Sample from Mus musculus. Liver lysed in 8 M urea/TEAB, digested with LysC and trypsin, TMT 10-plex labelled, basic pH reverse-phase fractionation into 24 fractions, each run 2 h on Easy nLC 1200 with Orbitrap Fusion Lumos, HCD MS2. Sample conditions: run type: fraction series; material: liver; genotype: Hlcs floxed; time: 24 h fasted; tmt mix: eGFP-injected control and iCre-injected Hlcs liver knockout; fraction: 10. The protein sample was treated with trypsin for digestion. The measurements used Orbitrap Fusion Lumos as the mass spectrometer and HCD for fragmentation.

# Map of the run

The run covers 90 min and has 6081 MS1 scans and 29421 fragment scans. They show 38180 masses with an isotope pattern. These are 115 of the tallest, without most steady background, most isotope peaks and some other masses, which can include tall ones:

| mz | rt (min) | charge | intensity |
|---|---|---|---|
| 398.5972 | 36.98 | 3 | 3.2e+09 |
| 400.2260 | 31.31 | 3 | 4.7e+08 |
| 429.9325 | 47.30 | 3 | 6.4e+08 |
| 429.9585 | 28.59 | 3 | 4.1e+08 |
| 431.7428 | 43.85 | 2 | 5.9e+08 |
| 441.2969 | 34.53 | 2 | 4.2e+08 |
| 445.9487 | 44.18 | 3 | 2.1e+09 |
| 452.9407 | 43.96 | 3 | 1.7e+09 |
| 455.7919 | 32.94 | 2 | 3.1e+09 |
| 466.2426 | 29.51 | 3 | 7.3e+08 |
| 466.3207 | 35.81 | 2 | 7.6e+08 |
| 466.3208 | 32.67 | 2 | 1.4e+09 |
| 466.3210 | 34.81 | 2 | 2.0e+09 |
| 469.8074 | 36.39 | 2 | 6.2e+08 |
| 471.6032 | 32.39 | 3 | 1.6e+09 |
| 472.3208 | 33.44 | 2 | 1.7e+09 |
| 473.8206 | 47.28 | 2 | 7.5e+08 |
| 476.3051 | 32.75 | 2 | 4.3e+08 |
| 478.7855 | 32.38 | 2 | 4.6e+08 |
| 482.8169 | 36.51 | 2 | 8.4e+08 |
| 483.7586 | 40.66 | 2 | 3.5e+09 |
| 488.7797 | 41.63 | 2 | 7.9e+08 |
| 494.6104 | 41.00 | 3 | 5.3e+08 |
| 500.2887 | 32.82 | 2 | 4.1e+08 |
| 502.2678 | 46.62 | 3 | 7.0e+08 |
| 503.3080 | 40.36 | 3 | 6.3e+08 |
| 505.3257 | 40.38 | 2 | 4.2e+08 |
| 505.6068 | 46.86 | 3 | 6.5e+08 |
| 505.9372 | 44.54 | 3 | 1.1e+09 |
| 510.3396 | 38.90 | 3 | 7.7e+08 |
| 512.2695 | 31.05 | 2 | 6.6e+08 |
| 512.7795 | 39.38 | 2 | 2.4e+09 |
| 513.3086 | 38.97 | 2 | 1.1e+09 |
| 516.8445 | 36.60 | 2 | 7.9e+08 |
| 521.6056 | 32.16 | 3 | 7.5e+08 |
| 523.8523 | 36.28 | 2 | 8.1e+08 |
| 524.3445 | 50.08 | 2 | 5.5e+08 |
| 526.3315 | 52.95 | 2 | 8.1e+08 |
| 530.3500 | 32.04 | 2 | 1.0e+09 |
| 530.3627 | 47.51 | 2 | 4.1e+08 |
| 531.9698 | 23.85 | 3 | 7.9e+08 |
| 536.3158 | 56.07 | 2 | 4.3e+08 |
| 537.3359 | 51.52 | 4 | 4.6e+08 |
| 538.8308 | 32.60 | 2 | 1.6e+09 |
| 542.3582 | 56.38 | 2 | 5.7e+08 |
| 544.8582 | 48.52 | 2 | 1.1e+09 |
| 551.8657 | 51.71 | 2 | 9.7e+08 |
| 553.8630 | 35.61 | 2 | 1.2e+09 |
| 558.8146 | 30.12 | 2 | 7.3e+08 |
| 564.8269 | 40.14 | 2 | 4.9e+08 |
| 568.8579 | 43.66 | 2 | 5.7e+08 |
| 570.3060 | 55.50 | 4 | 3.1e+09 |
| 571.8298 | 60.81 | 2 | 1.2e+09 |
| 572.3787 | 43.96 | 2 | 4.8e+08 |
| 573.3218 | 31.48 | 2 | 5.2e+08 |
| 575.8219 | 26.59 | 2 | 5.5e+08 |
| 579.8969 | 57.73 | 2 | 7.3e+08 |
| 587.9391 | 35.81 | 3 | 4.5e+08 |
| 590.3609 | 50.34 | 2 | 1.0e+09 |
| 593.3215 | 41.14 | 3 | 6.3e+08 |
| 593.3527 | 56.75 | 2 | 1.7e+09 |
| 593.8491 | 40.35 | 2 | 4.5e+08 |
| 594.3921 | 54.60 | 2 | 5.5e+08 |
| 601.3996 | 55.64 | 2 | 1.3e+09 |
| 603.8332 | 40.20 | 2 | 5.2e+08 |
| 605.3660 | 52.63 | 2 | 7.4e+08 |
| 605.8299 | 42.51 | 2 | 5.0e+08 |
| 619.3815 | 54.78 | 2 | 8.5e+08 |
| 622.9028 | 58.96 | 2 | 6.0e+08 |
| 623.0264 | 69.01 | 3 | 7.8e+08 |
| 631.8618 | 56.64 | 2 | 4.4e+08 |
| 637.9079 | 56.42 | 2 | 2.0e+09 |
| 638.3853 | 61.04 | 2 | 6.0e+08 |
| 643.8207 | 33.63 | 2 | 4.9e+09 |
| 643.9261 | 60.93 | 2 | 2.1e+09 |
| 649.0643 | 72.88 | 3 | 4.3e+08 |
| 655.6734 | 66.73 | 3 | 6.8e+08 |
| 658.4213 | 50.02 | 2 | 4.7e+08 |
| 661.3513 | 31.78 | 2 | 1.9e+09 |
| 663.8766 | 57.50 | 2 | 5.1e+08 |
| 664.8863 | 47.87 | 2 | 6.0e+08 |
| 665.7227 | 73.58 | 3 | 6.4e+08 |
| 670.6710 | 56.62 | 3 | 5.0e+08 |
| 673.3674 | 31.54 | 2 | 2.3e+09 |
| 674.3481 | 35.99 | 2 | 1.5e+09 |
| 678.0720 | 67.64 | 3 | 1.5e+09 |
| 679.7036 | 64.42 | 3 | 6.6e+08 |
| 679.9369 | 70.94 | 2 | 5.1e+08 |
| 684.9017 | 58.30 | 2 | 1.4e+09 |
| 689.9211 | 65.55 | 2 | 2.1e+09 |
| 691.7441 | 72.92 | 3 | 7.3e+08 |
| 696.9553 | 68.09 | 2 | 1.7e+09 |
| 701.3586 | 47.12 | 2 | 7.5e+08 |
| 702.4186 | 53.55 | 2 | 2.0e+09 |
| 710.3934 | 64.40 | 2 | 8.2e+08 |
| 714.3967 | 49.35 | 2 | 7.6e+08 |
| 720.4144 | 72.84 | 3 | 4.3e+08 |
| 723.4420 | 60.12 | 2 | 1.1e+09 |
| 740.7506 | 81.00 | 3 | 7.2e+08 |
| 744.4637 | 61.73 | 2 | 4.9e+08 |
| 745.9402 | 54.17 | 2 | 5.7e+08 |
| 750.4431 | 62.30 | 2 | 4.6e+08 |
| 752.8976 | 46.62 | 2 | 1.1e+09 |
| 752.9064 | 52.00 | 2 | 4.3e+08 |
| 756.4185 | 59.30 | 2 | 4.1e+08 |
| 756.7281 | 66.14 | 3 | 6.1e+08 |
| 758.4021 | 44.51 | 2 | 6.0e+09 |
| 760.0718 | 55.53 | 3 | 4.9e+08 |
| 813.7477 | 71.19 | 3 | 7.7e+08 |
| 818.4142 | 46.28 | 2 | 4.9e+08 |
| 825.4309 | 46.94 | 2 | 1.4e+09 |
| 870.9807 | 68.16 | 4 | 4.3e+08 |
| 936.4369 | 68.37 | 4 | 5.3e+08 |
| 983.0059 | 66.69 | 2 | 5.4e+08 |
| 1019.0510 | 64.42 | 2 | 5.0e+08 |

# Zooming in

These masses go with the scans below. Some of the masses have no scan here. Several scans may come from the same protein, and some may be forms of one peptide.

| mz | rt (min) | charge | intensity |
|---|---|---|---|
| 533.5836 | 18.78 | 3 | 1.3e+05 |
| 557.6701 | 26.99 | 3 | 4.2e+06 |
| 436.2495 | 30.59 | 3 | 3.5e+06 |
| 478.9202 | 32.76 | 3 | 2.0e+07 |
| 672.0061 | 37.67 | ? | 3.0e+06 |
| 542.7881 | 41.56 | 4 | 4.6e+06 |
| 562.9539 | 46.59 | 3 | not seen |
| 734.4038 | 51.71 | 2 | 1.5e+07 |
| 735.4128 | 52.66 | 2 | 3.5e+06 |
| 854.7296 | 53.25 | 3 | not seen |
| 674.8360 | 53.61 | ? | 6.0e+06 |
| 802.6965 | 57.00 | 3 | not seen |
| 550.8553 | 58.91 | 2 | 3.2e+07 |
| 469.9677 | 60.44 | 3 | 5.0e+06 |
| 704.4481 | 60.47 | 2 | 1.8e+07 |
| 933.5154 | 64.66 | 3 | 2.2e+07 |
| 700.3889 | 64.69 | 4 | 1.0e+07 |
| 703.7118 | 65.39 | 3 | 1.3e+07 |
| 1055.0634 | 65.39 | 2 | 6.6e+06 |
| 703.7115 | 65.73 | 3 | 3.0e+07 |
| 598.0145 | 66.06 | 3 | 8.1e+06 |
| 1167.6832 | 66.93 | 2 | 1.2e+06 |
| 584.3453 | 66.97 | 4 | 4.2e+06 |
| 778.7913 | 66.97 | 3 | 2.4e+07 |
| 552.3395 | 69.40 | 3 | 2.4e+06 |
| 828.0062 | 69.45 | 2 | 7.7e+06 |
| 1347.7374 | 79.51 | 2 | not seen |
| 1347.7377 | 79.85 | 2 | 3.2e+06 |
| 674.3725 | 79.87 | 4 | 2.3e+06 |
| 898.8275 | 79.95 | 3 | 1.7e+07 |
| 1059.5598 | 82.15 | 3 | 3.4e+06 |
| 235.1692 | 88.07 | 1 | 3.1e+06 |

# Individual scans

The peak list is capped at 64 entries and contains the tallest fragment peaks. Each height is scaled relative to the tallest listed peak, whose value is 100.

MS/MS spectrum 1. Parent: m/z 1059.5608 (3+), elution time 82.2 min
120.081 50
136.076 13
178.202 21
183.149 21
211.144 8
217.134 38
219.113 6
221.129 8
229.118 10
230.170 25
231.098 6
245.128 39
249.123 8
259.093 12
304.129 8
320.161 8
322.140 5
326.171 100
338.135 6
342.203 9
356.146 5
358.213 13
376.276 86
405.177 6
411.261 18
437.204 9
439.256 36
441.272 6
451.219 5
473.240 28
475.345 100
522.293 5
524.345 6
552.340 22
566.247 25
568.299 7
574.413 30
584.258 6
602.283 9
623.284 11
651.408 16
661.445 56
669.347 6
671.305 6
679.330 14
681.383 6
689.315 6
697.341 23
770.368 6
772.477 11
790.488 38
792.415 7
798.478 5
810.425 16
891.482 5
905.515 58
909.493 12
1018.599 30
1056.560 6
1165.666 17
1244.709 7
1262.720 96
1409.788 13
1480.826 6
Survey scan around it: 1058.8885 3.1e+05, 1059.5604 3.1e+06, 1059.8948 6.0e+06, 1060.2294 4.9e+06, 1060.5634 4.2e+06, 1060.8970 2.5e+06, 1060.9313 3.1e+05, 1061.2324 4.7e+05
Peptide: EEPIDIIVFATGYTFAFPFLDESVVK[TMT6plex]
Est. probability: 0.99
Labelled peaks:
120.081	immonium F
136.076	immonium Y
183.149	PI-CO internal
211.144	PI internal
217.134	FP-CO internal
219.113	FA internal
221.129	TF-CO internal
229.118	ID internal
230.170	tag ion
231.098	a2+
245.128	FP internal
249.123	TF internal
259.093	b2+
304.129	TGY-H2O internal
320.161	FAT internal
322.140	TGY internal
326.171	PID internal
338.135	b3-H2O+
342.203	IDI internal
356.146	b3+
358.213	PFL internal
376.276	y1+
439.256	PIDI internal
441.272	DIIV internal
451.219	b4-H2O+
473.240	PFLD internal
475.345	y2+
552.340	PIDII internal
566.247	b5-H2O+
574.413	y3+
584.258	b5+
602.283	PFLDE internal
651.408	PIDIIV internal
661.445	y4+
669.347	a6+
679.330	b6-H2O+
689.315	PFLDES internal
697.341	b6+
772.477	y5-H2O+
790.488	y5+
792.415	b7-H2O+
810.425	b7+
891.482	b8-H2O+
905.515	y6+
909.493	b8+
1018.599	y7+
1056.560	b9+
1165.666	y8+
1244.709	y9-H2O+
1262.720	y9+
1409.788	y10+
1480.826	y11+

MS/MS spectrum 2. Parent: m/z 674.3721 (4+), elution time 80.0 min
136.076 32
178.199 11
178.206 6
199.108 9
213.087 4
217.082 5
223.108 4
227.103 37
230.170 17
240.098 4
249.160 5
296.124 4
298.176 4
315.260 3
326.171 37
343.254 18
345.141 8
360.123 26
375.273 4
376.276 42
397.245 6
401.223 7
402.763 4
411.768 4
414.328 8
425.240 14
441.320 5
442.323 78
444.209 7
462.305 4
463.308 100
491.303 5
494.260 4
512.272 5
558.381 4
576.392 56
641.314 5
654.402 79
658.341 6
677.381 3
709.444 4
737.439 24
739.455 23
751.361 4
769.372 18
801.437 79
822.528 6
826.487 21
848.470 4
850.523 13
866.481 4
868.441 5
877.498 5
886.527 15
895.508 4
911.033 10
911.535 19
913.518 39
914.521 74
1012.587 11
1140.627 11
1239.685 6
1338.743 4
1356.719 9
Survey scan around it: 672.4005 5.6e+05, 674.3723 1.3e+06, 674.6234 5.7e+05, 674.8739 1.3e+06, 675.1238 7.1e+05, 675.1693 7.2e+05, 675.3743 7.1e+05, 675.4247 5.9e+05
Peptide: [TMT6plex]-LVPDM[Oxidation]IPEVVSEQVSSYLSK[TMT6plex]
Est. probability: 0.99
Labelled peaks:
136.076	immonium Y
199.108	PE-CO internal
213.087	PD internal
217.082	SE internal
227.103	PE internal
230.170	tag ion
315.260	a1+
326.171	PEV internal
343.254	b1+
345.141	SEQ internal
360.123	PDM[Oxidation] internal
376.276	y1+
414.328	a2+
425.240	PEVV internal
442.323	b2+
444.209	VSEQ internal
463.308	y2+
512.272	PEVVS internal
558.381	y3-H2O+
576.392	y3+
641.314	PEVVSE internal
654.402	b4+
737.439	b5-CH4SO+
739.455	y4+
801.437	b5+
826.487	y5+
850.523	b6-CH4SO+
886.527	a6+
895.508	y6-H2O+
913.518	y6+
914.521	b6+
1012.587	y7+
1140.627	b8+
1239.685	b9+
1338.743	b10+
1356.719	y10+

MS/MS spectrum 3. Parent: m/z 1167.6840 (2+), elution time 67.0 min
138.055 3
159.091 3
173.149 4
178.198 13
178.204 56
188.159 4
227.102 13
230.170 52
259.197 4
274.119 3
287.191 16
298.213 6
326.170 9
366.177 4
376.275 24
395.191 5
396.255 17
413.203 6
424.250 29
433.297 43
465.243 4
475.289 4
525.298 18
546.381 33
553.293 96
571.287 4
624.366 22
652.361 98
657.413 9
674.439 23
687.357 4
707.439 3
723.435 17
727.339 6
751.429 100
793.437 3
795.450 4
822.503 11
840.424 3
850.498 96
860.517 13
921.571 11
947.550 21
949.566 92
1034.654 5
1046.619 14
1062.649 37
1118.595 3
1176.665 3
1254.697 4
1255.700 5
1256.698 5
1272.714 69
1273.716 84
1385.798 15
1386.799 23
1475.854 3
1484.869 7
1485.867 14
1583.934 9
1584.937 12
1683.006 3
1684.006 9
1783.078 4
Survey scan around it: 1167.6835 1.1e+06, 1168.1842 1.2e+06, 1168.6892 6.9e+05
Peptide: [TMT6plex]-GHEVVVVIPEVSWQLGK[TMT6plex]
Est. probability: 0.99
Labelled peaks:
159.091	immonium W
227.102	PE internal
230.170	tag ion
259.197	a1+
274.119	SW internal
287.191	b1+
298.213	VVV internal
326.170	PEV internal
366.177	HEV internal
376.275	y1+
396.255	a2+
413.203	PEVS internal
424.250	b2+
433.297	y2+
465.243	HEVV internal
525.298	a3+
546.381	y3+
553.293	b3+
624.366	a4+
652.361	b4+
657.413	y4-NH3+
674.439	y4+
723.435	a5+
727.339	PEVSWQ internal
751.429	b5+
822.503	a6+
850.498	b6+
860.517	y5+
921.571	a7+
947.550	y6+
949.566	b7+
1034.654	a8+
1046.619	y7+
1062.649	b8+
1254.697	y9-H2O+
1255.700	y9-H2O+ 13C
1256.698	y9-H2O+ 13C2
1272.714	y9+
1273.716	y9+ 13C
1385.798	y10+
1386.799	y10+ 13C
1484.869	y11+
1583.934	y12+
1584.937	y12+ 13C
1683.006	y13+

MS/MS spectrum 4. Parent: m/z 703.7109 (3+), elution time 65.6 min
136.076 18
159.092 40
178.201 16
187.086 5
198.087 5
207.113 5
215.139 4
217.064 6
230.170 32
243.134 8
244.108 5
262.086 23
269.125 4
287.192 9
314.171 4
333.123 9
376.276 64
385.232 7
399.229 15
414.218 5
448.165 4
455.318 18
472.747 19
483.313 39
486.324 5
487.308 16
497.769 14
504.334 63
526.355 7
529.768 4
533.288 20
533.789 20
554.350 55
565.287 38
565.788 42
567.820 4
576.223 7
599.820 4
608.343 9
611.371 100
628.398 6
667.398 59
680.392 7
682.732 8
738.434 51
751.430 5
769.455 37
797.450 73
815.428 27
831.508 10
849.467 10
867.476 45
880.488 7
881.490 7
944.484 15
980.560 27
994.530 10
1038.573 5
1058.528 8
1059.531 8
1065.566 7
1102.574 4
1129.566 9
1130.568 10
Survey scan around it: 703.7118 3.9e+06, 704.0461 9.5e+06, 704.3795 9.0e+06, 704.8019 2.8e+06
Peptide: [TMT6plex]-GPVAGWM[Oxidation]NALEAYQK[TMT6plex]
Est. probability: 0.99
Labelled peaks:
136.076	immonium Y
159.092	immonium W
215.139	LE-CO internal
230.170	tag ion
243.134	LE internal
244.108	GW internal
262.086	M[Oxidation]N internal
287.192	b1+
314.171	ALE internal
333.123	M[Oxidation]NA internal
376.276	y1+
448.165	WM[Oxidation]N internal
455.318	a3+
483.313	b3+
486.324	y2-H2O+
487.308	y2-NH3+
504.334	y2+
526.355	a4+
554.350	b4+
611.371	b5+
667.398	y3+
738.434	y4+
769.455	a6+
797.450	b6+
849.467	y5-H2O+
867.476	y5+
880.488	b7-CH4SO+
881.490	b7-CH4SO+ 13C
944.484	b7+
980.560	y6+
994.530	b8-CH4SO+
1058.528	b8+
1059.531	b8+ 13C
1065.566	b9-CH4SO+
1129.566	b9+
1130.568	b9+ 13C

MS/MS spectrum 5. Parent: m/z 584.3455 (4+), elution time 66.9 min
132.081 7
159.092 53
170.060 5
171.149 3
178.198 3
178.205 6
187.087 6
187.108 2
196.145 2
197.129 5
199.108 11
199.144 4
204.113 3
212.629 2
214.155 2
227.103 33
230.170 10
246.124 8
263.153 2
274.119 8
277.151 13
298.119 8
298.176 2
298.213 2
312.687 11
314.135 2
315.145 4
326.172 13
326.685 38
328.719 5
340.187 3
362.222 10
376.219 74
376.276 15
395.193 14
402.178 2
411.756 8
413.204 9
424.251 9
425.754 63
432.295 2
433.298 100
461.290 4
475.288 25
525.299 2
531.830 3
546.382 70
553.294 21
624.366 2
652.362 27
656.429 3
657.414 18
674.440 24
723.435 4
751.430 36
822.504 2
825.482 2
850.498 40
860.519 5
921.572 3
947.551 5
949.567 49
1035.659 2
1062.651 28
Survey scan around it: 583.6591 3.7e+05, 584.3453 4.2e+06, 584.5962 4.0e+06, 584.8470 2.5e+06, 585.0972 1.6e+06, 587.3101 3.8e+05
The same neutral mass as scan 3, at another charge and at about the same time. Recurring here: scan 3's b7+, b8+, y1+, y2+, y3+, y4+, y5+ and y6+.
Peptide: [TMT6plex]-GHEVVVVIPEVSWQLGK[TMT6plex]
Est. probability: 0.99
Labelled peaks:
159.092	immonium W
171.149	VV-CO internal
187.108	VS internal
199.108	PE-CO internal
199.144	VV internal
212.629	b2++
227.103	PE internal
230.170	tag ion
246.124	SW-CO internal
274.119	SW internal
277.151	b3++
298.213	VVV internal
315.145	WQ internal
326.172	PEV internal
326.685	b4++
340.187	IPE internal
376.219	b5++
376.276	y1+
402.178	SWQ internal
413.204	PEVS internal
424.251	b2+
425.754	b6++
433.298	y2+
475.288	b7++
525.299	a3+
531.830	b8++
546.382	y3+
553.294	b3+
624.366	a4+
652.362	b4+
656.429	y4-H2O+
657.414	y4-NH3+
674.440	y4+
723.435	a5+
751.430	b5+
822.504	a6+
850.498	b6+
860.519	y5+
921.572	a7+
947.551	y6+
949.567	b7+
1062.651	b8+

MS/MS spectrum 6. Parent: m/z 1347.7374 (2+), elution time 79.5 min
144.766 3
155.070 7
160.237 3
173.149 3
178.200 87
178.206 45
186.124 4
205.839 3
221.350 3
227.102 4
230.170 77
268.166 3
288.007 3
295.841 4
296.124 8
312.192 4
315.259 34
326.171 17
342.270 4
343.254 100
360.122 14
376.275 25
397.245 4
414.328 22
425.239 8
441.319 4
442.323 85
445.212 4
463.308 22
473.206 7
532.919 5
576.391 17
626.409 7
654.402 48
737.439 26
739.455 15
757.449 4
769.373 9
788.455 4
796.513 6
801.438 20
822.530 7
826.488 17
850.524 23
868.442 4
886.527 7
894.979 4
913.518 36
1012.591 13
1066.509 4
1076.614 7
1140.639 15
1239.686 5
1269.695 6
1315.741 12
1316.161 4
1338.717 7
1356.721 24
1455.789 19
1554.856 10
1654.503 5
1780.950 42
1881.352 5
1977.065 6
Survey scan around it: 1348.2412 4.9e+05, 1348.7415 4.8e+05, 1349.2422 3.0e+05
Same neutral mass as scan 2, in a different charge state and at about the same time. Recurring here: scan 2's y1+, y2+, y3+, y4+, y5+, y6+, y7+ and y10+.
Peptide: [TMT6plex]-LVPDM[Oxidation]IPEVVSEQVSSYLSK[TMT6plex]
Est. probability: 0.99
Labelled peaks:
227.102	PE internal
230.170	tag ion
315.259	a1+
326.171	PEV internal
343.254	b1+
360.122	PDM[Oxidation] internal
376.275	y1+
414.328	a2+
425.239	PEVV internal
442.323	b2+
463.308	y2+
473.206	PDM[Oxidation]I internal
576.391	y3+
626.409	a4+
654.402	b4+
737.439	b5-CH4SO+
739.455	y4+
801.438	b5+
826.488	y5+
850.524	b6-CH4SO+
913.518	y6+
1012.591	y7+
1076.614	b8-CH4SO+
1239.686	b9+
1269.695	y9+
1315.741	prec-CH4SO++
1356.721	y10+
1455.789	y11+
1780.950	y14+
1977.065	y16-CH4SO+

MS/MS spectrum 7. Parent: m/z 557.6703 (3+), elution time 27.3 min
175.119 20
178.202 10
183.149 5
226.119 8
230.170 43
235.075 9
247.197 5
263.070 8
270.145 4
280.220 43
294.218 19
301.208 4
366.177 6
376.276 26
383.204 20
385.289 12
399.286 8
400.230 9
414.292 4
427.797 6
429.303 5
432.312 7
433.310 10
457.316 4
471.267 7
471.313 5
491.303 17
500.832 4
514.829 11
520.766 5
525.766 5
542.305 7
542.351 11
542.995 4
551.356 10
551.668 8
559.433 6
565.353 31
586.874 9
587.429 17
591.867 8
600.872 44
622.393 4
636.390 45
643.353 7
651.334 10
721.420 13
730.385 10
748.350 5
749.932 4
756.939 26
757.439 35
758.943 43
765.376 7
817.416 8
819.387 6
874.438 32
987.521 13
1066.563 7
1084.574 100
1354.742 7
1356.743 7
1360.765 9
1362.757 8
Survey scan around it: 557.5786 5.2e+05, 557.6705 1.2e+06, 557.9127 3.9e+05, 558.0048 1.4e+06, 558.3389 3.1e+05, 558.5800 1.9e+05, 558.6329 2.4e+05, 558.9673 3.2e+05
Peptide: [TMT6plex]-K[TMT6plex]PLGSSTAAPQR
Est. probability: 0.99
Labelled peaks:
175.119	y1+
226.119	PQ internal
230.170	tag ion
294.218	b1++
383.204	y3-NH3+
399.286	b3++
400.230	y3+
427.797	b4++
471.267	y4+
471.313	b5++
514.829	b6++
542.305	y5+
551.668	prec-H2O+++
559.433	a1+
565.353	b7++
587.429	b1+
591.867	b8-H2O++
600.872	b8++
636.390	b9++
643.353	y6+
730.385	y7+
817.416	y8+
874.438	y9+
987.521	y10+
1066.563	y11-H2O+
1084.574	y11+

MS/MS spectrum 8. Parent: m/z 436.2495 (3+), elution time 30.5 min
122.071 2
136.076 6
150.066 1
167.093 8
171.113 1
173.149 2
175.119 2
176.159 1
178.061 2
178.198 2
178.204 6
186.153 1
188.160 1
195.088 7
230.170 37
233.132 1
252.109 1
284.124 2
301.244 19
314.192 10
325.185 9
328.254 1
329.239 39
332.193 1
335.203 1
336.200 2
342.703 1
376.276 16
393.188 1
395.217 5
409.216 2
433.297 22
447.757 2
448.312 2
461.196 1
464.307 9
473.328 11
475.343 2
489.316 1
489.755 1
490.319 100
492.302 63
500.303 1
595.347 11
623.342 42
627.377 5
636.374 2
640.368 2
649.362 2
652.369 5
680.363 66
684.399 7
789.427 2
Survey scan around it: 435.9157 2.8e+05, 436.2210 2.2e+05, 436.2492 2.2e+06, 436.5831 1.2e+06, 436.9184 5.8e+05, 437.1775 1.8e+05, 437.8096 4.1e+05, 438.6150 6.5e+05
Peptide: [TMT6plex]-VYMGHGGK[TMT6plex]
Est. probability: 0.99
Labelled peaks:
136.076	immonium Y
167.093	GH-CO internal
195.088	GH internal
230.170	tag ion
252.109	GHG internal
301.244	a1+
314.192	y4++
329.239	b1+
342.703	y5++
376.276	y1+
409.216	b5++
433.297	y2+
464.307	a2+
489.755	y7++
490.319	y3+
492.302	b2+
595.347	a3+
623.342	b3+
627.377	y4+
652.369	a4+
680.363	b4+
684.399	y5+

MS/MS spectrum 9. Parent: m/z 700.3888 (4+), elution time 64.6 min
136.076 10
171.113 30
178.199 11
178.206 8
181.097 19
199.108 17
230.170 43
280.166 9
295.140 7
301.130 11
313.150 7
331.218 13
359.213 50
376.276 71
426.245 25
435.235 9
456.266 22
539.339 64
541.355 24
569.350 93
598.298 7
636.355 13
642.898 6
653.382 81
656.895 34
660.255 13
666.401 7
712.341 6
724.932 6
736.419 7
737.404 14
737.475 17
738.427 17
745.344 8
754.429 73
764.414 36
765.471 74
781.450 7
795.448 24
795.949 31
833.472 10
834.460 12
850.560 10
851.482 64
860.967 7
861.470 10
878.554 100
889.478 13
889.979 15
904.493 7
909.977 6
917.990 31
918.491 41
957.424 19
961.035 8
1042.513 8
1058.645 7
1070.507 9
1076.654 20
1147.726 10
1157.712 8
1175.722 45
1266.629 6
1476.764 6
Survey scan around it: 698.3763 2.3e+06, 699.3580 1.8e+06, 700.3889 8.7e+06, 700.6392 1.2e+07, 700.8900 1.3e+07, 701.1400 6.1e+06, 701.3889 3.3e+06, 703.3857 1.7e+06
Peptide: [TMT6plex]-EPIPVLPTVHYNMGGIPTNYK[TMT6plex]
Est. probability: 0.99
Labelled peaks:
136.076	immonium Y
171.113	GI internal
181.097	PT-H2O internal
199.108	PT internal
230.170	tag ion
295.140	PTN-H2O internal
301.130	HY internal
313.150	PTN internal
331.218	a1+
359.213	b1+
376.276	y1+
426.245	y5++
435.235	PTVH internal
456.266	b2+
539.339	y2+
541.355	a3+
569.350	b3+
598.298	PTVHY internal
636.355	y3-NH3+
653.382	y3+
656.895	b10++
666.401	b4+
712.341	PTVHYN internal
736.419	y4-H2O+
737.404	y4-NH3+
737.475	a5+
738.427	b11++
754.429	y4+
765.471	b5+
795.448	b12++
795.949	b12++ 13C
833.472	y5-H2O+
834.460	y5-NH3+
850.560	a6+
851.482	y5+
860.967	b13++
861.470	b13++ 13C
878.554	b6+
889.478	b14++
889.979	b14++ 13C
917.990	b15++
918.491	b15++ 13C
1058.645	b8-H2O+
1076.654	b8+
1147.726	a9+
1157.712	b9-H2O+
1175.722	b9+

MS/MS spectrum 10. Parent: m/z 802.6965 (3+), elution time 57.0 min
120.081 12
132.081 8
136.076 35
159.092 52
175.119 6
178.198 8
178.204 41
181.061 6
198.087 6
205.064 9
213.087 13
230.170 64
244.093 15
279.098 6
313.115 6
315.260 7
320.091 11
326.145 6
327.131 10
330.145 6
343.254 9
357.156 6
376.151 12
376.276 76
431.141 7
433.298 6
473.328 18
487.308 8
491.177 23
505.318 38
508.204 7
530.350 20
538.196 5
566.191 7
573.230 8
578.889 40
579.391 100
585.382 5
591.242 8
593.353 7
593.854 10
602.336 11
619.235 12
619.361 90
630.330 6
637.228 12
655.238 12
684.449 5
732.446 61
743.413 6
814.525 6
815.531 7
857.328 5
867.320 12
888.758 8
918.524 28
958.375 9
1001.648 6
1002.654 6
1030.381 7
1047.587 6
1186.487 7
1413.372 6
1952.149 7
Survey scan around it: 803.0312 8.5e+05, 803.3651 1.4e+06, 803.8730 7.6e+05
Peptide: YTM[Oxidation]GDAPDYDQSQWLNEK[TMT6plex]
Est. probability: 0.90
Labelled peaks:
136.076	immonium Y
159.092	immonium W
205.064	M[Oxidation]G internal
213.087	PD internal
230.170	tag ion
244.093	DQ internal
279.098	DY internal
320.091	M[Oxidation]GD internal
376.151	PDY internal
376.276	y1+
487.308	y2-H2O+
491.177	PDYD internal
505.318	y2+
566.191	b5-H2O+
591.242	b6-CH4SO+
602.336	y3-NH3+
619.235	PDYDQ internal
619.361	y3+
637.228	b6-H2O+
655.238	b6+
732.446	y4+
867.320	b8+
918.524	y5+
1030.381	b9+

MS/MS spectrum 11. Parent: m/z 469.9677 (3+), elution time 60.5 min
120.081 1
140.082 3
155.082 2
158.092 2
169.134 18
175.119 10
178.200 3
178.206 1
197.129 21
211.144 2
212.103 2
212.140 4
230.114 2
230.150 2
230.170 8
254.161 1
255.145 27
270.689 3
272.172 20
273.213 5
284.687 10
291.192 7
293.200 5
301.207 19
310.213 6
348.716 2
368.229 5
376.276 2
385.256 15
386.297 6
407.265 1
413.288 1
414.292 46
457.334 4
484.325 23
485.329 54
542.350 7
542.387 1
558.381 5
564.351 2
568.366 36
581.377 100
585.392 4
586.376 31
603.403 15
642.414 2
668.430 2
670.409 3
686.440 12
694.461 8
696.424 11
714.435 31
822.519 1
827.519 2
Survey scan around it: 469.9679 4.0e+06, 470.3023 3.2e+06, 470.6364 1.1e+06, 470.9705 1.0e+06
Peptide: [TMT6plex]-ALATQLPVIPR
Est. probability: 0.99
Labelled peaks:
158.092	y1-NH3+
169.134	PV-CO internal
175.119	y1+
197.129	PV internal
211.144	LP internal
212.103	TQ-H2O internal
230.114	TQ internal
230.170	tag ion
254.161	y2-H2O+
255.145	y2-NH3+
272.172	y2+
273.213	a1+
291.192	y5++
301.207	b1+
310.213	LPV internal
368.229	y3-NH3+
385.256	y3+
386.297	a2+
407.265	PVIP internal
414.292	b2+
457.334	a3+
484.325	y4+
485.329	b3+
558.381	a4+
564.351	y5-NH3+
568.366	b4-H2O+
581.377	y5+
586.376	b4+
686.440	a5+
694.461	y6+
696.424	b5-H2O+
714.435	b5+
822.519	y7+
827.519	b6+

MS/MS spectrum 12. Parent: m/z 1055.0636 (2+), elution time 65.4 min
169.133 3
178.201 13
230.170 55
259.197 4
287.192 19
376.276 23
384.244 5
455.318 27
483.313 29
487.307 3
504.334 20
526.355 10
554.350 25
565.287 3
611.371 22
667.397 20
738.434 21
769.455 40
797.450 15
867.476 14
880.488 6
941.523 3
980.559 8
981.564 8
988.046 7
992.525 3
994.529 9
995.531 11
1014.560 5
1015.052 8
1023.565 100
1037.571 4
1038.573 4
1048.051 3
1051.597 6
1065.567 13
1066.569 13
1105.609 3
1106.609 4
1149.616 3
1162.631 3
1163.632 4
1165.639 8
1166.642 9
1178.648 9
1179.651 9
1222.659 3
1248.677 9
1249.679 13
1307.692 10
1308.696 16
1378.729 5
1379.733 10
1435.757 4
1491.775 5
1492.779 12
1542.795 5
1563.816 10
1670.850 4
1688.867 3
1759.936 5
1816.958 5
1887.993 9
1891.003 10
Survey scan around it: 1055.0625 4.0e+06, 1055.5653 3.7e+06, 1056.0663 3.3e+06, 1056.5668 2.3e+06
Same neutral mass as scan 4, in a different charge state and at about the same time. Shared peaks include scan 4's b5+, b6+, y1+, y2+, y3+, y4+, y5+ and y6+.
Peptide: [TMT6plex]-GPVAGWM[Oxidation]NALEAYQK[TMT6plex]
Est. probability: 0.99
Labelled peaks:
230.170	tag ion
259.197	a1+
287.192	b1+
376.276	y1+
384.244	b2+
455.318	a3+
483.313	b3+
487.307	y2-NH3+
504.334	y2+
526.355	a4+
554.350	b4+
611.371	b5+
667.397	y3+
738.434	y4+
769.455	a6+
797.450	b6+
867.476	y5+
880.488	b7-CH4SO+
980.559	y6+
981.564	y6+ 13C
994.529	b8-CH4SO+
1051.597	y7+
1065.567	b9-CH4SO+
1066.569	b9-CH4SO+ 13C
1165.639	y8+
1166.642	y8+ 13C
1178.648	b10-CH4SO+
1179.651	b10-CH4SO+ 13C
1248.677	y9-CH4SO+
1249.679	y9-CH4SO+ 13C
1307.692	b11-CH4SO+
1378.729	b12-CH4SO+
1491.775	y11-CH4SO+

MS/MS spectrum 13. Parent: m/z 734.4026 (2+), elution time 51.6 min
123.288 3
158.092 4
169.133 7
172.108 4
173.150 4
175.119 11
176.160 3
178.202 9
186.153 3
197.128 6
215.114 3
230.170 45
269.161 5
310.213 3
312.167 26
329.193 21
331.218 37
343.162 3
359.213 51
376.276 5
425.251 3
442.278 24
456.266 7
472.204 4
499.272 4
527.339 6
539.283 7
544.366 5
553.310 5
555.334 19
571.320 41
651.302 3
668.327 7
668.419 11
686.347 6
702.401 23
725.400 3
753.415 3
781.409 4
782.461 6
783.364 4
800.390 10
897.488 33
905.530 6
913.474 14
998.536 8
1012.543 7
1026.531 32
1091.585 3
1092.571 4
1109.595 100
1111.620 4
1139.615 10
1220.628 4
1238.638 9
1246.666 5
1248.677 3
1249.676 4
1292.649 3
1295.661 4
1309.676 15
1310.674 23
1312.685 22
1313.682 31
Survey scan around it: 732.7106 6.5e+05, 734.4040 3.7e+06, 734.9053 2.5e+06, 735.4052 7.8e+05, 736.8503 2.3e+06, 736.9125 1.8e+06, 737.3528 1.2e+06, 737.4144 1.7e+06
Peptide: [TMT6plex]-EPVLNDELPGR
Est. probability: 0.99
Labelled peaks:
158.092	y1-NH3+
169.133	PV-CO internal
175.119	y1+
197.128	PV internal
215.114	y2-NH3+
230.170	tag ion
310.213	PVL internal
312.167	y3-NH3+
329.193	y3+
331.218	a1+
343.162	LND internal
359.213	b1+
425.251	y4-NH3+
442.278	y4+
456.266	b2+
472.204	LNDE internal
527.339	a3+
539.283	PVLND internal
553.310	y5-H2O+
555.334	b3+
571.320	y5+
668.327	PVLNDE internal
668.419	b4+
686.347	y6+
725.400	prec-H2O++
782.461	b5+
783.364	y7-NH3+
800.390	y7+
897.488	b6+
913.474	y8+
998.536	a7+
1012.543	y9+
1026.531	b7+
1091.585	y10-H2O+
1092.571	y10-NH3+
1109.595	y10+
1111.620	a8+
1139.615	b8+

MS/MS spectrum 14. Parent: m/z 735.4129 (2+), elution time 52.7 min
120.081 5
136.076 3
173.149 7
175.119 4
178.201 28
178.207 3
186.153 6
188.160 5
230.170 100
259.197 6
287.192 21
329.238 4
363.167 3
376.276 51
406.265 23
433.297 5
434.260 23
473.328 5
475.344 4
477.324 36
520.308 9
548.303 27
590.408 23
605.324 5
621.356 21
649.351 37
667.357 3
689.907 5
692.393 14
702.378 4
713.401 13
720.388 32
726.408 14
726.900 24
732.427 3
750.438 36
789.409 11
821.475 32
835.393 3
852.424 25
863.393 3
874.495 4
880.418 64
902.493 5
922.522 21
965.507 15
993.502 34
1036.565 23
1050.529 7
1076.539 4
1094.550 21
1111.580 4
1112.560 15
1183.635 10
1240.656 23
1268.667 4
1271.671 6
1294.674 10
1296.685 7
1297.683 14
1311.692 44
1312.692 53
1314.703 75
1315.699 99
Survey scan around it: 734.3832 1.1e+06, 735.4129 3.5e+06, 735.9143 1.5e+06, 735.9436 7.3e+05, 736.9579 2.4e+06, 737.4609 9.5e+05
Peptide: [TMT6plex]-GFNTAC[Carbamidomethyl]LTK[TMT6plex]
Est. probability: 0.99
Labelled peaks:
120.081	immonium F
230.170	tag ion
259.197	a1+
287.192	b1+
363.167	FNT internal
376.276	y1+
406.265	a2+
434.260	b2+
477.324	y2+
520.308	a3+
548.303	b3+
590.408	y3+
621.356	a4+
649.351	b4+
692.393	a5+
702.378	b5-H2O+
720.388	b5+
726.408	prec-H2O++
726.900	prec-NH3++
732.427	y4-H2O+
750.438	y4+
821.475	y5+
852.424	a6+
863.393	b6-NH3+
880.418	b6+
922.522	y6+
965.507	a7+
993.502	b7+
1036.565	y7+
1076.539	b8-H2O+
1094.550	b8+
1183.635	y8+

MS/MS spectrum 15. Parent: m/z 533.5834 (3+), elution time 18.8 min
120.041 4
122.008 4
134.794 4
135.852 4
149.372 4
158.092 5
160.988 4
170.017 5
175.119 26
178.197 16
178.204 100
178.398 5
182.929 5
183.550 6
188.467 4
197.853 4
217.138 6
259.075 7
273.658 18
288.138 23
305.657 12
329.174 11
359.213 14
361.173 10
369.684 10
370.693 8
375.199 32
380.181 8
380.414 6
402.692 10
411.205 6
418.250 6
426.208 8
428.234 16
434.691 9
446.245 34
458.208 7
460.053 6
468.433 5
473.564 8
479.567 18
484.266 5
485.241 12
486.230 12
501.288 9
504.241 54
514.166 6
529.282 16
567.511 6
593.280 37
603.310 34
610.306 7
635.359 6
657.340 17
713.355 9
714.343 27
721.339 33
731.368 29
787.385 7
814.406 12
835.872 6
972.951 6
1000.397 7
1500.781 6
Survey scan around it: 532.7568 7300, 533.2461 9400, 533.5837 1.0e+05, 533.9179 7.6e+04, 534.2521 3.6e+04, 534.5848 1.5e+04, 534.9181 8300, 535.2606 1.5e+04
Peptide: [TMT6plex]-ESM[Oxidation]QM[Oxidation]QVEAER
Est. probability: 0.99
Labelled peaks:
158.092	y1-NH3+
175.119	y1+
359.213	b1+
375.199	y3+
418.250	a2+
428.234	b2-H2O+
446.245	b2+
486.230	y4-H2O+
504.241	y4+
529.282	b3-CH4SO+
593.280	b3+
603.310	y5+
657.340	b4-CH4SO+
713.355	y6-H2O+
714.343	y6-NH3+
721.339	b4+
731.368	y6+
814.406	y7-CH4SO+

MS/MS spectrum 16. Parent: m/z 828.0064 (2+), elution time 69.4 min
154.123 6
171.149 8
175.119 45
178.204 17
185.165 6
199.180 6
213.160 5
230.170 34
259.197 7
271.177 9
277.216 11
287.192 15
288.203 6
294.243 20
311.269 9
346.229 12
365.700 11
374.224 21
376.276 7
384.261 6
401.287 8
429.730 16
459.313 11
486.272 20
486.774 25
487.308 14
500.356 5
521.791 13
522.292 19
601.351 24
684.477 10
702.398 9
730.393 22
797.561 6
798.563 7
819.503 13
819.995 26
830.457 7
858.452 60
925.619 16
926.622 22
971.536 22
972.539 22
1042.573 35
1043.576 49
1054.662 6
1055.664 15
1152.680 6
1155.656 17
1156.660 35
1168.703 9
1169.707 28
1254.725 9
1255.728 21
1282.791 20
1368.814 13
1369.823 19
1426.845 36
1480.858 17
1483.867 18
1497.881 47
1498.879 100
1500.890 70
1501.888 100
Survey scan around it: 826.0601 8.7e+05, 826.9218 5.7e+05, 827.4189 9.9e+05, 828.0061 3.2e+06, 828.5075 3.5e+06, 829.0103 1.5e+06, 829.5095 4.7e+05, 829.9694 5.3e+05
Peptide: [TMT6plex]-GSLNEQIALVLIR
Est. probability: 0.99
Labelled peaks:
175.119	y1+
230.170	tag ion
259.197	a1+
271.177	y2-NH3+
287.192	b1+
288.203	y2+
346.229	a2+
374.224	b2+
384.261	y3-NH3+
401.287	y3+
459.313	a3+
487.308	b3+
500.356	y4+
601.351	b4+
684.477	y6+
702.398	a5+
730.393	b5+
797.561	y7+
830.457	a6+
858.452	b6+
925.619	y8+
971.536	b7+
972.539	b7+ 13C
1042.573	b8+
1054.662	y9+
1155.656	b9+
1168.703	y10+
1254.725	b10+
1368.814	y12+
1369.823	y12+ 13C

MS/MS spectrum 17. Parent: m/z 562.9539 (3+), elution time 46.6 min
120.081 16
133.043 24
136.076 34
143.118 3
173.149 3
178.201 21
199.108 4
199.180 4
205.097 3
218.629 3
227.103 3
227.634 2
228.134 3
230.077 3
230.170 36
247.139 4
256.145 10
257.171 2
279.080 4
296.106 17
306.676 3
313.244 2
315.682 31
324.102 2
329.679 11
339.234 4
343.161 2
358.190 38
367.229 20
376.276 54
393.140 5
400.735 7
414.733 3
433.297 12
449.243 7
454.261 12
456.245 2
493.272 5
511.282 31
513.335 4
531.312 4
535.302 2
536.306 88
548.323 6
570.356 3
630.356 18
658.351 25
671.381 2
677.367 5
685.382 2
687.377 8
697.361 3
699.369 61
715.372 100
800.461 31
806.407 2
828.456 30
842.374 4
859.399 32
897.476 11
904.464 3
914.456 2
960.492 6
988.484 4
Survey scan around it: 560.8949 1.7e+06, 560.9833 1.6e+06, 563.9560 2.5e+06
Peptide: [TMT6plex]-HSGFGLC[Carbamidomethyl]YC[Carbamidomethyl]K[TMT6plex]
Est. probability: 0.99
Labelled peaks:
120.081	immonium F
133.043	immonium C(cam)
136.076	immonium Y
205.097	GF internal
218.629	b2-H2O++
227.634	b2++
230.170	tag ion
247.139	b3-H2O++
256.145	b3++
296.106	C[Carbamidomethyl]Y-CO internal
324.102	C[Carbamidomethyl]Y internal
329.679	b4++
339.234	a1+
358.190	b5++
367.229	b1+
376.276	y1+
414.733	b6++
454.261	b2+
493.272	b3-H2O+
511.282	b3+
536.306	y2+
630.356	a4+
658.351	b4+
687.377	a5+
697.361	b5-H2O+
699.369	y3+
715.372	b5+
800.461	a6+
828.456	b6+
842.374	y4-NH3+
859.399	y4+
960.492	a7+
988.484	b7+

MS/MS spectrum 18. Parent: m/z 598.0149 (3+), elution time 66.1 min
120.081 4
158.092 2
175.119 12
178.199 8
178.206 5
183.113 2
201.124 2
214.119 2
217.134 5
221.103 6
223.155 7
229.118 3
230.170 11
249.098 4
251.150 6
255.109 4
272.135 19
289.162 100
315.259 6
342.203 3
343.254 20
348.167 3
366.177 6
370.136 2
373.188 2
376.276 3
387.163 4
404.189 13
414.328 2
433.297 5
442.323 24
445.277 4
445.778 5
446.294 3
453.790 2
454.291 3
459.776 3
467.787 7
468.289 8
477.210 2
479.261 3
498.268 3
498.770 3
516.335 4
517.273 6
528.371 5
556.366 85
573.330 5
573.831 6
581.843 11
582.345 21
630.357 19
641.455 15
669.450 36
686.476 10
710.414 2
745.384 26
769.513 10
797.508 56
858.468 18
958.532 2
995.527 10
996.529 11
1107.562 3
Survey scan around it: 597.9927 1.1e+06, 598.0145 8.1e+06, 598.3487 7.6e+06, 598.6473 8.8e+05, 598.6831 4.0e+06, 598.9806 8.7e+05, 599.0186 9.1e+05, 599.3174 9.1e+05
Peptide: [TMT6plex]-LVNLQHLDLLN[Deamidated]NR
Est. probability: 0.99
Labelled peaks:
158.092	y1-NH3+
175.119	y1+
201.124	LD-CO internal
214.119	VN internal
223.155	HL-CO internal
229.118	LD internal
230.170	tag ion
251.150	HL internal
272.135	y2-NH3+
289.162	y2+
315.259	a1+
342.203	LDL internal
343.254	b1+
366.177	HLD internal
387.163	y3-NH3+
404.189	y3+
414.328	a2+
442.323	b2+
467.787	b6++
468.289	b6++ 13C
479.261	HLDL internal
498.268	y8++
498.770	y8++ 13C
517.273	y4+
528.371	a3+
556.366	b3+
573.330	b8-NH3++
573.831	b8-NH3++ 13C
581.843	b8++
630.357	y5+
641.455	a4+
669.450	b4+
745.384	y6+
769.513	a5+
797.508	b5+
858.468	y7+
995.527	y8+
996.529	y8+ 13C

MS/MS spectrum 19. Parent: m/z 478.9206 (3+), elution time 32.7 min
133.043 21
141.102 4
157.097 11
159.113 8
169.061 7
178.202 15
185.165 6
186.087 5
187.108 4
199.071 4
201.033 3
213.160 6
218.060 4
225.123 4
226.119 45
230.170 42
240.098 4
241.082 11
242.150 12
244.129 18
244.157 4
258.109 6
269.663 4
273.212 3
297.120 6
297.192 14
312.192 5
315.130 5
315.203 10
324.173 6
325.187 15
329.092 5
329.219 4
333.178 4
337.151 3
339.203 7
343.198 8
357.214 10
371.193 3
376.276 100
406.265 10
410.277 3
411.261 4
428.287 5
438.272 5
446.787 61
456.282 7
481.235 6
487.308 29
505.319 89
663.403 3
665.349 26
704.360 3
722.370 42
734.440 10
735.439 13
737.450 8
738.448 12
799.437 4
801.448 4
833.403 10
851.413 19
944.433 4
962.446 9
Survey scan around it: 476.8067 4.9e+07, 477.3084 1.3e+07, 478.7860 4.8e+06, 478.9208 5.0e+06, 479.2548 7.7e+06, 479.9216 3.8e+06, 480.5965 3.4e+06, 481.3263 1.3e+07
Peptide: VGSVLQEGC[Carbamidomethyl]EK[TMT6plex]
Est. probability: 0.99
Labelled peaks:
133.043	immonium C(cam)
157.097	b2+
159.113	SV-CO internal
185.165	VL-CO internal
187.108	SV internal
213.160	VL internal
218.060	GC[Carbamidomethyl] internal
226.119	b3-H2O+
230.170	tag ion
240.098	QE-H2O internal
242.150	LQ internal
244.129	b3+
244.157	y2-H2O++
258.109	QE internal
297.120	QEG-H2O internal
315.130	QEG internal
315.203	a4+
324.173	y3-H2O++
325.187	b4-H2O+
333.178	y3++
343.198	b4+
357.214	GSVL internal
371.193	LQE internal
376.276	y1+
428.287	a5+
438.272	b5-H2O+
456.282	b5+
481.235	y6-H2O++
487.308	y2-H2O+
505.319	y2+
665.349	y3+
704.360	y4-H2O+
722.370	y4+
833.403	y5-H2O+
851.413	y5+
962.446	y6-NH3+

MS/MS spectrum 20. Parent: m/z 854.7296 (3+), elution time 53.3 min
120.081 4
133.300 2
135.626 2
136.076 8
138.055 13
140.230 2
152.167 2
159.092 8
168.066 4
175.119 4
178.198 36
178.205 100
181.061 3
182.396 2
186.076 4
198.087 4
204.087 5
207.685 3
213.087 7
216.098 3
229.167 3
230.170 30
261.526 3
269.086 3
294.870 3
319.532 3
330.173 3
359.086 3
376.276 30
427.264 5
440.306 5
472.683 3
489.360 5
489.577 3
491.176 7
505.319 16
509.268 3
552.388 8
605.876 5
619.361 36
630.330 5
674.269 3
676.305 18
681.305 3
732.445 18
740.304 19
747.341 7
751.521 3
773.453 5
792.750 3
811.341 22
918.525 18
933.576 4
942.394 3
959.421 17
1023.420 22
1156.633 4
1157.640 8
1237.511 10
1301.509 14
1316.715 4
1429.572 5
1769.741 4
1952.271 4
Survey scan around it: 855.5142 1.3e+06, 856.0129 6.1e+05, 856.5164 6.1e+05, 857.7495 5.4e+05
Relative to scan 10, the neutral mass is about 156.10 Da heavier. The peaks in common include that scan's y1+, y2+, y3+, y4+ and y5+. Moved by the same mass: that scan's b6+ to 811.341 (b7+ here), b8+ to 1023.420 (b9+ here).
Peptide: RYTM[Oxidation]GDAPDYDQSQWLNEK[TMT6plex]
Est. probability: 0.99
Labelled peaks:
136.076	immonium Y
159.092	immonium W
230.170	tag ion
376.276	y1+
491.176	PDYD internal
505.319	y2+
619.361	y3+
676.305	b6-CH4SO+
732.445	y4+
740.304	b6+
747.341	b7-CH4SO+
811.341	b7+
918.525	y5+
959.421	b9-CH4SO+
1023.420	b9+
1237.511	b11-CH4SO+
1301.509	b11+
1429.572	b12+

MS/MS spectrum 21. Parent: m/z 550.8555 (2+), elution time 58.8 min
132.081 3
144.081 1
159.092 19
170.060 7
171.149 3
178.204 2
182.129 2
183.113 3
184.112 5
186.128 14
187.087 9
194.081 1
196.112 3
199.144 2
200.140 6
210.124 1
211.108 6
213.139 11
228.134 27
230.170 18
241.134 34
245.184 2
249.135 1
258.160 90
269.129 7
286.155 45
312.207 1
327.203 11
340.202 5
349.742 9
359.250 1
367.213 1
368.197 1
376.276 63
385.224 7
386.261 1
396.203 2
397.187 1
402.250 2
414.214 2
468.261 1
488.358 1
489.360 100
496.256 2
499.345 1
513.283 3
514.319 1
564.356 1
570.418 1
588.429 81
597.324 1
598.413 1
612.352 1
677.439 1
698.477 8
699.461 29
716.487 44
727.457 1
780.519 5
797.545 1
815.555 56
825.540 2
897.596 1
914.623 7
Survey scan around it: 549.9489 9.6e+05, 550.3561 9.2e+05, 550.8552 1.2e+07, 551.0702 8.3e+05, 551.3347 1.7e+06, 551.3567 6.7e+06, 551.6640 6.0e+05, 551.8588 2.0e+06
Peptide: WVVQVLK[TMT6plex]
Est. probability: 0.99
Labelled peaks:
159.092	immonium W
171.149	VV-CO internal
199.144	VV internal
200.140	VQ-CO internal
228.134	VQ internal
230.170	tag ion
258.160	a2+
286.155	b2+
327.203	VVQ internal
359.250	y1-NH3+
367.213	b3-H2O+
376.276	y1+
385.224	b3+
489.360	y2+
496.256	b4-NH3+
513.283	b4+
570.418	y3-H2O+
588.429	y3+
612.352	b5+
698.477	y4-H2O+
699.461	y4-NH3+
716.487	y4+
815.555	y5+
897.596	y6-NH3+
914.623	y6+

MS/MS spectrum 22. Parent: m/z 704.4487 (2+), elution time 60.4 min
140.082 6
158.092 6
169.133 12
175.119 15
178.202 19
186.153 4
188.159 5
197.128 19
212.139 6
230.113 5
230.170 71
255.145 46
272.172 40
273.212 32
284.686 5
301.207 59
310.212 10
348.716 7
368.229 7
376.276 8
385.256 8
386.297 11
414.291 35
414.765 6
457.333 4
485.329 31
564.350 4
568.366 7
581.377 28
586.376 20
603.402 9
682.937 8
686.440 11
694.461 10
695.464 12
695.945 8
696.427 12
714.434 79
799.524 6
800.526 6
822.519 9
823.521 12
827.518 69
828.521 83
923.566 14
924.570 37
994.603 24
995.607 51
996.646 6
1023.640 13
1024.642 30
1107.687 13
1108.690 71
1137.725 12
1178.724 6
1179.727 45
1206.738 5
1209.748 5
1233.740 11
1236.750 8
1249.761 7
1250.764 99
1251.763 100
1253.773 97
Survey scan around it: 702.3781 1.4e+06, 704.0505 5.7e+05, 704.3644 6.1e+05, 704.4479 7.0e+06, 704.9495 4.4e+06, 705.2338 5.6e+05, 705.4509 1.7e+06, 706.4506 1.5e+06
The same neutral mass as scan 11, in a different charge state and at about the same time. The peaks in common include that scan's b5+, b6+, y1+, y2+, y3+, y5+, y6+ and y7+.
Peptide: [TMT6plex]-ALATQLPVIPR
Est. probability: 0.99
Labelled peaks:
158.092	y1-NH3+
169.133	PV-CO internal
175.119	y1+
197.128	PV internal
230.113	TQ internal
230.170	tag ion
255.145	y2-NH3+
272.172	y2+
273.212	a1+
301.207	b1+
310.212	LPV internal
368.229	y3-NH3+
385.256	y3+
386.297	a2+
414.291	b2+
457.333	a3+
485.329	b3+
564.350	y5-NH3+
568.366	b4-H2O+
581.377	y5+
586.376	b4+
686.440	a5+
694.461	y6+
696.427	b5-H2O+
714.434	b5+
799.524	a6+
822.519	y7+
827.518	b6+
923.566	y8+
924.570	b7+
994.603	y9+
1023.640	b8+
1107.687	y10+

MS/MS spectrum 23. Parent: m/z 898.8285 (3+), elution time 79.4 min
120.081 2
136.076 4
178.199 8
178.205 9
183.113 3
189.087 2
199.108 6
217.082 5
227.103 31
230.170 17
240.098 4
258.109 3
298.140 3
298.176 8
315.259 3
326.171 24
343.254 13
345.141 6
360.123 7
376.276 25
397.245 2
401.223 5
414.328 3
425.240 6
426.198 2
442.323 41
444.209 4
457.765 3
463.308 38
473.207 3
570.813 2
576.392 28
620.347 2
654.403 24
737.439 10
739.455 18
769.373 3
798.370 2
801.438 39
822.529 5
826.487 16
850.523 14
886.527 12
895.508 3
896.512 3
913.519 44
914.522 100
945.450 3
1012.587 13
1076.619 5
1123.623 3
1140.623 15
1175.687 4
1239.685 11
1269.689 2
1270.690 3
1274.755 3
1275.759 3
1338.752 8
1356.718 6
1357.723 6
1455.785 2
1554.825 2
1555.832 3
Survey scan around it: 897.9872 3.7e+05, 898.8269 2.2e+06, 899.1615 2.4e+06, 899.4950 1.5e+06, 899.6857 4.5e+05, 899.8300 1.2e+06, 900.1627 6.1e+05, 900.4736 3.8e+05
The same neutral mass as scan 6, in a different charge state and at about the same time. Shared peaks include that scan's y3+, y4+, y5+, y6+, y7+, y9+, y10+ and y11+.
Peptide: [TMT6plex]-LVPDM[Oxidation]IPEVVSEQVSSYLSK[TMT6plex]
Est. probability: 0.99
Labelled peaks:
136.076	immonium Y
189.087	SE-CO internal
199.108	PE-CO internal
217.082	SE internal
227.103	PE internal
230.170	tag ion
240.098	EQ-H2O internal
258.109	EQ internal
315.259	a1+
326.171	PEV internal
343.254	b1+
345.141	SEQ internal
360.123	PDM[Oxidation] internal
376.276	y1+
414.328	a2+
425.240	PEVV internal
442.323	b2+
444.209	VSEQ internal
463.308	y2+
473.207	PDM[Oxidation]I internal
576.392	y3+
654.403	b4+
737.439	b5-CH4SO+
739.455	y4+
801.438	b5+
826.487	y5+
850.523	b6-CH4SO+
886.527	a6+
895.508	y6-H2O+
896.512	b6-H2O+
913.519	y6+
914.522	b6+
1012.587	y7+
1076.619	b8-CH4SO+
1123.623	y8-NH3+
1140.623	b8+
1175.687	b9-CH4SO+
1239.685	b9+
1269.689	y9+
1270.690	y9+ 13C
1274.755	b10-CH4SO+
1275.759	b10-CH4SO+ 13C
1338.752	b10+
1356.718	y10+
1357.723	y10+ 13C
1455.785	y11+
1554.825	b12+
1555.832	b12+ 13C

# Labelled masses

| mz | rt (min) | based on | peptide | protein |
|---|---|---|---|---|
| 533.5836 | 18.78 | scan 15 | [TMT6plex]-ESM[Oxidation]QM[Oxidation]QVEAER | Stoml2 |
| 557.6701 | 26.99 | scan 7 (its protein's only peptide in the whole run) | [TMT6plex]-K[TMT6plex]PLGSSTAAPQR | Mapre1 (rests on one peptide) |
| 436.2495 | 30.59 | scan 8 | [TMT6plex]-VYMGHGGK[TMT6plex] | Cndp2 |
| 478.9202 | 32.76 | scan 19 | VGSVLQEGC[Carbamidomethyl]EK[TMT6plex] | Sdha |
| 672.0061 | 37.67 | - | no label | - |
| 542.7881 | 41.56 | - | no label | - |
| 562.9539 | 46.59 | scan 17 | [TMT6plex]-HSGFGLC[Carbamidomethyl]YC[Carbamidomethyl]K[TMT6plex] | Fmo1 |
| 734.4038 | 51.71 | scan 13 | [TMT6plex]-EPVLNDELPGR | Fmo1 |
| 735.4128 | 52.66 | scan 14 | [TMT6plex]-GFNTAC[Carbamidomethyl]LTK[TMT6plex] | Sdha |
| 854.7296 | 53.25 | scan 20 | RYTM[Oxidation]GDAPDYDQSQWLNEK[TMT6plex] | Gstm7 |
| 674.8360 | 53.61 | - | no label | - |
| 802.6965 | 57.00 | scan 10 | YTM[Oxidation]GDAPDYDQSQWLNEK[TMT6plex] | Gstm7 |
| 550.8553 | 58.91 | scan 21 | WVVQVLK[TMT6plex] | Fmo1 |
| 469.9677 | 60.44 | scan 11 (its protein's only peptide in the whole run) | [TMT6plex]-ALATQLPVIPR | Fahd2a (rests on one peptide) |
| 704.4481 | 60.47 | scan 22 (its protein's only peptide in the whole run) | [TMT6plex]-ALATQLPVIPR | Fahd2a (rests on one peptide) |
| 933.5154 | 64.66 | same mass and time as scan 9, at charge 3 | [TMT6plex]-EPIPVLPTVHYNMGGIPTNYK[TMT6plex] | Sdha |
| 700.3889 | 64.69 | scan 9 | [TMT6plex]-EPIPVLPTVHYNMGGIPTNYK[TMT6plex] | Sdha |
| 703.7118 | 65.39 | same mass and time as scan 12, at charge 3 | [TMT6plex]-GPVAGWM[Oxidation]NALEAYQK[TMT6plex] | Cndp2 |
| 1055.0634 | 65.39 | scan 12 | [TMT6plex]-GPVAGWM[Oxidation]NALEAYQK[TMT6plex] | Cndp2 |
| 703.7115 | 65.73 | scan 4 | [TMT6plex]-GPVAGWM[Oxidation]NALEAYQK[TMT6plex] | Cndp2 |
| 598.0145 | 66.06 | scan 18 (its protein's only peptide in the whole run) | [TMT6plex]-LVNLQHLDLLN[Deamidated]NR | Lrrc59 (rests on one peptide) |
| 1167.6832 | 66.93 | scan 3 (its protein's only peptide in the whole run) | [TMT6plex]-GHEVVVVIPEVSWQLGK[TMT6plex] | Ugt1a9 (rests on one peptide) |
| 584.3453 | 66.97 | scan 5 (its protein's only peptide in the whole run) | [TMT6plex]-GHEVVVVIPEVSWQLGK[TMT6plex] | Ugt1a9 (rests on one peptide) |
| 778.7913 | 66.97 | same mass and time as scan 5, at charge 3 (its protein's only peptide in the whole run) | [TMT6plex]-GHEVVVVIPEVSWQLGK[TMT6plex] | Ugt1a9 (rests on one peptide) |
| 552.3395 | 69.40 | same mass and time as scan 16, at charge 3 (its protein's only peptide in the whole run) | [TMT6plex]-GSLNEQIALVLIR | Acbd5 (rests on one peptide) |
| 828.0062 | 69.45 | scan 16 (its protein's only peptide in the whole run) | [TMT6plex]-GSLNEQIALVLIR | Acbd5 (rests on one peptide) |
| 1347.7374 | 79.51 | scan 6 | [TMT6plex]-LVPDM[Oxidation]IPEVVSEQVSSYLSK[TMT6plex] | Cndp2 |
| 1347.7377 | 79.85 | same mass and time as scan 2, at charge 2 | [TMT6plex]-LVPDM[Oxidation]IPEVVSEQVSSYLSK[TMT6plex] | Cndp2 |
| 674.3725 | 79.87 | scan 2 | [TMT6plex]-LVPDM[Oxidation]IPEVVSEQVSSYLSK[TMT6plex] | Cndp2 |
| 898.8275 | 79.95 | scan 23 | [TMT6plex]-LVPDM[Oxidation]IPEVVSEQVSSYLSK[TMT6plex] | Cndp2 |
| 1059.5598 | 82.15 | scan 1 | EEPIDIIVFATGYTFAFPFLDESVVK[TMT6plex] | Fmo1 |
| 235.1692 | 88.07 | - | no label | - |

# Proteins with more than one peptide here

- Scans 1, 13, 17 and 21: 4 peptides of Flavin-containing monooxygenase 1 (Fmo1, P50285). These scans cover residues 281-291, 319-344, 388-394 and 417-426 of its 532 residues.
- Scans 2, 4, 6, 8, 12 and 23: 3 peptides of Cytosolic non-specific dipeptidase (Cndp2, Q9D1A2). These scans cover residues 135-149, 344-363 and 376-383 of its 475 residues.
- Scans 9, 14 and 19: 3 peptides of Succinate dehydrogenase [ubiquinone] flavoprotein subunit, mitochondrial (Sdha, Q8K2B3). These scans cover residues 84-92, 398-418 and 528-538 of its 664 residues.
- Scans 10 and 20: 2 peptides of Glutathione S-transferase Mu 7 (Gstm7, Q80W21). These scans cover residues 32-50 of its 218 residues.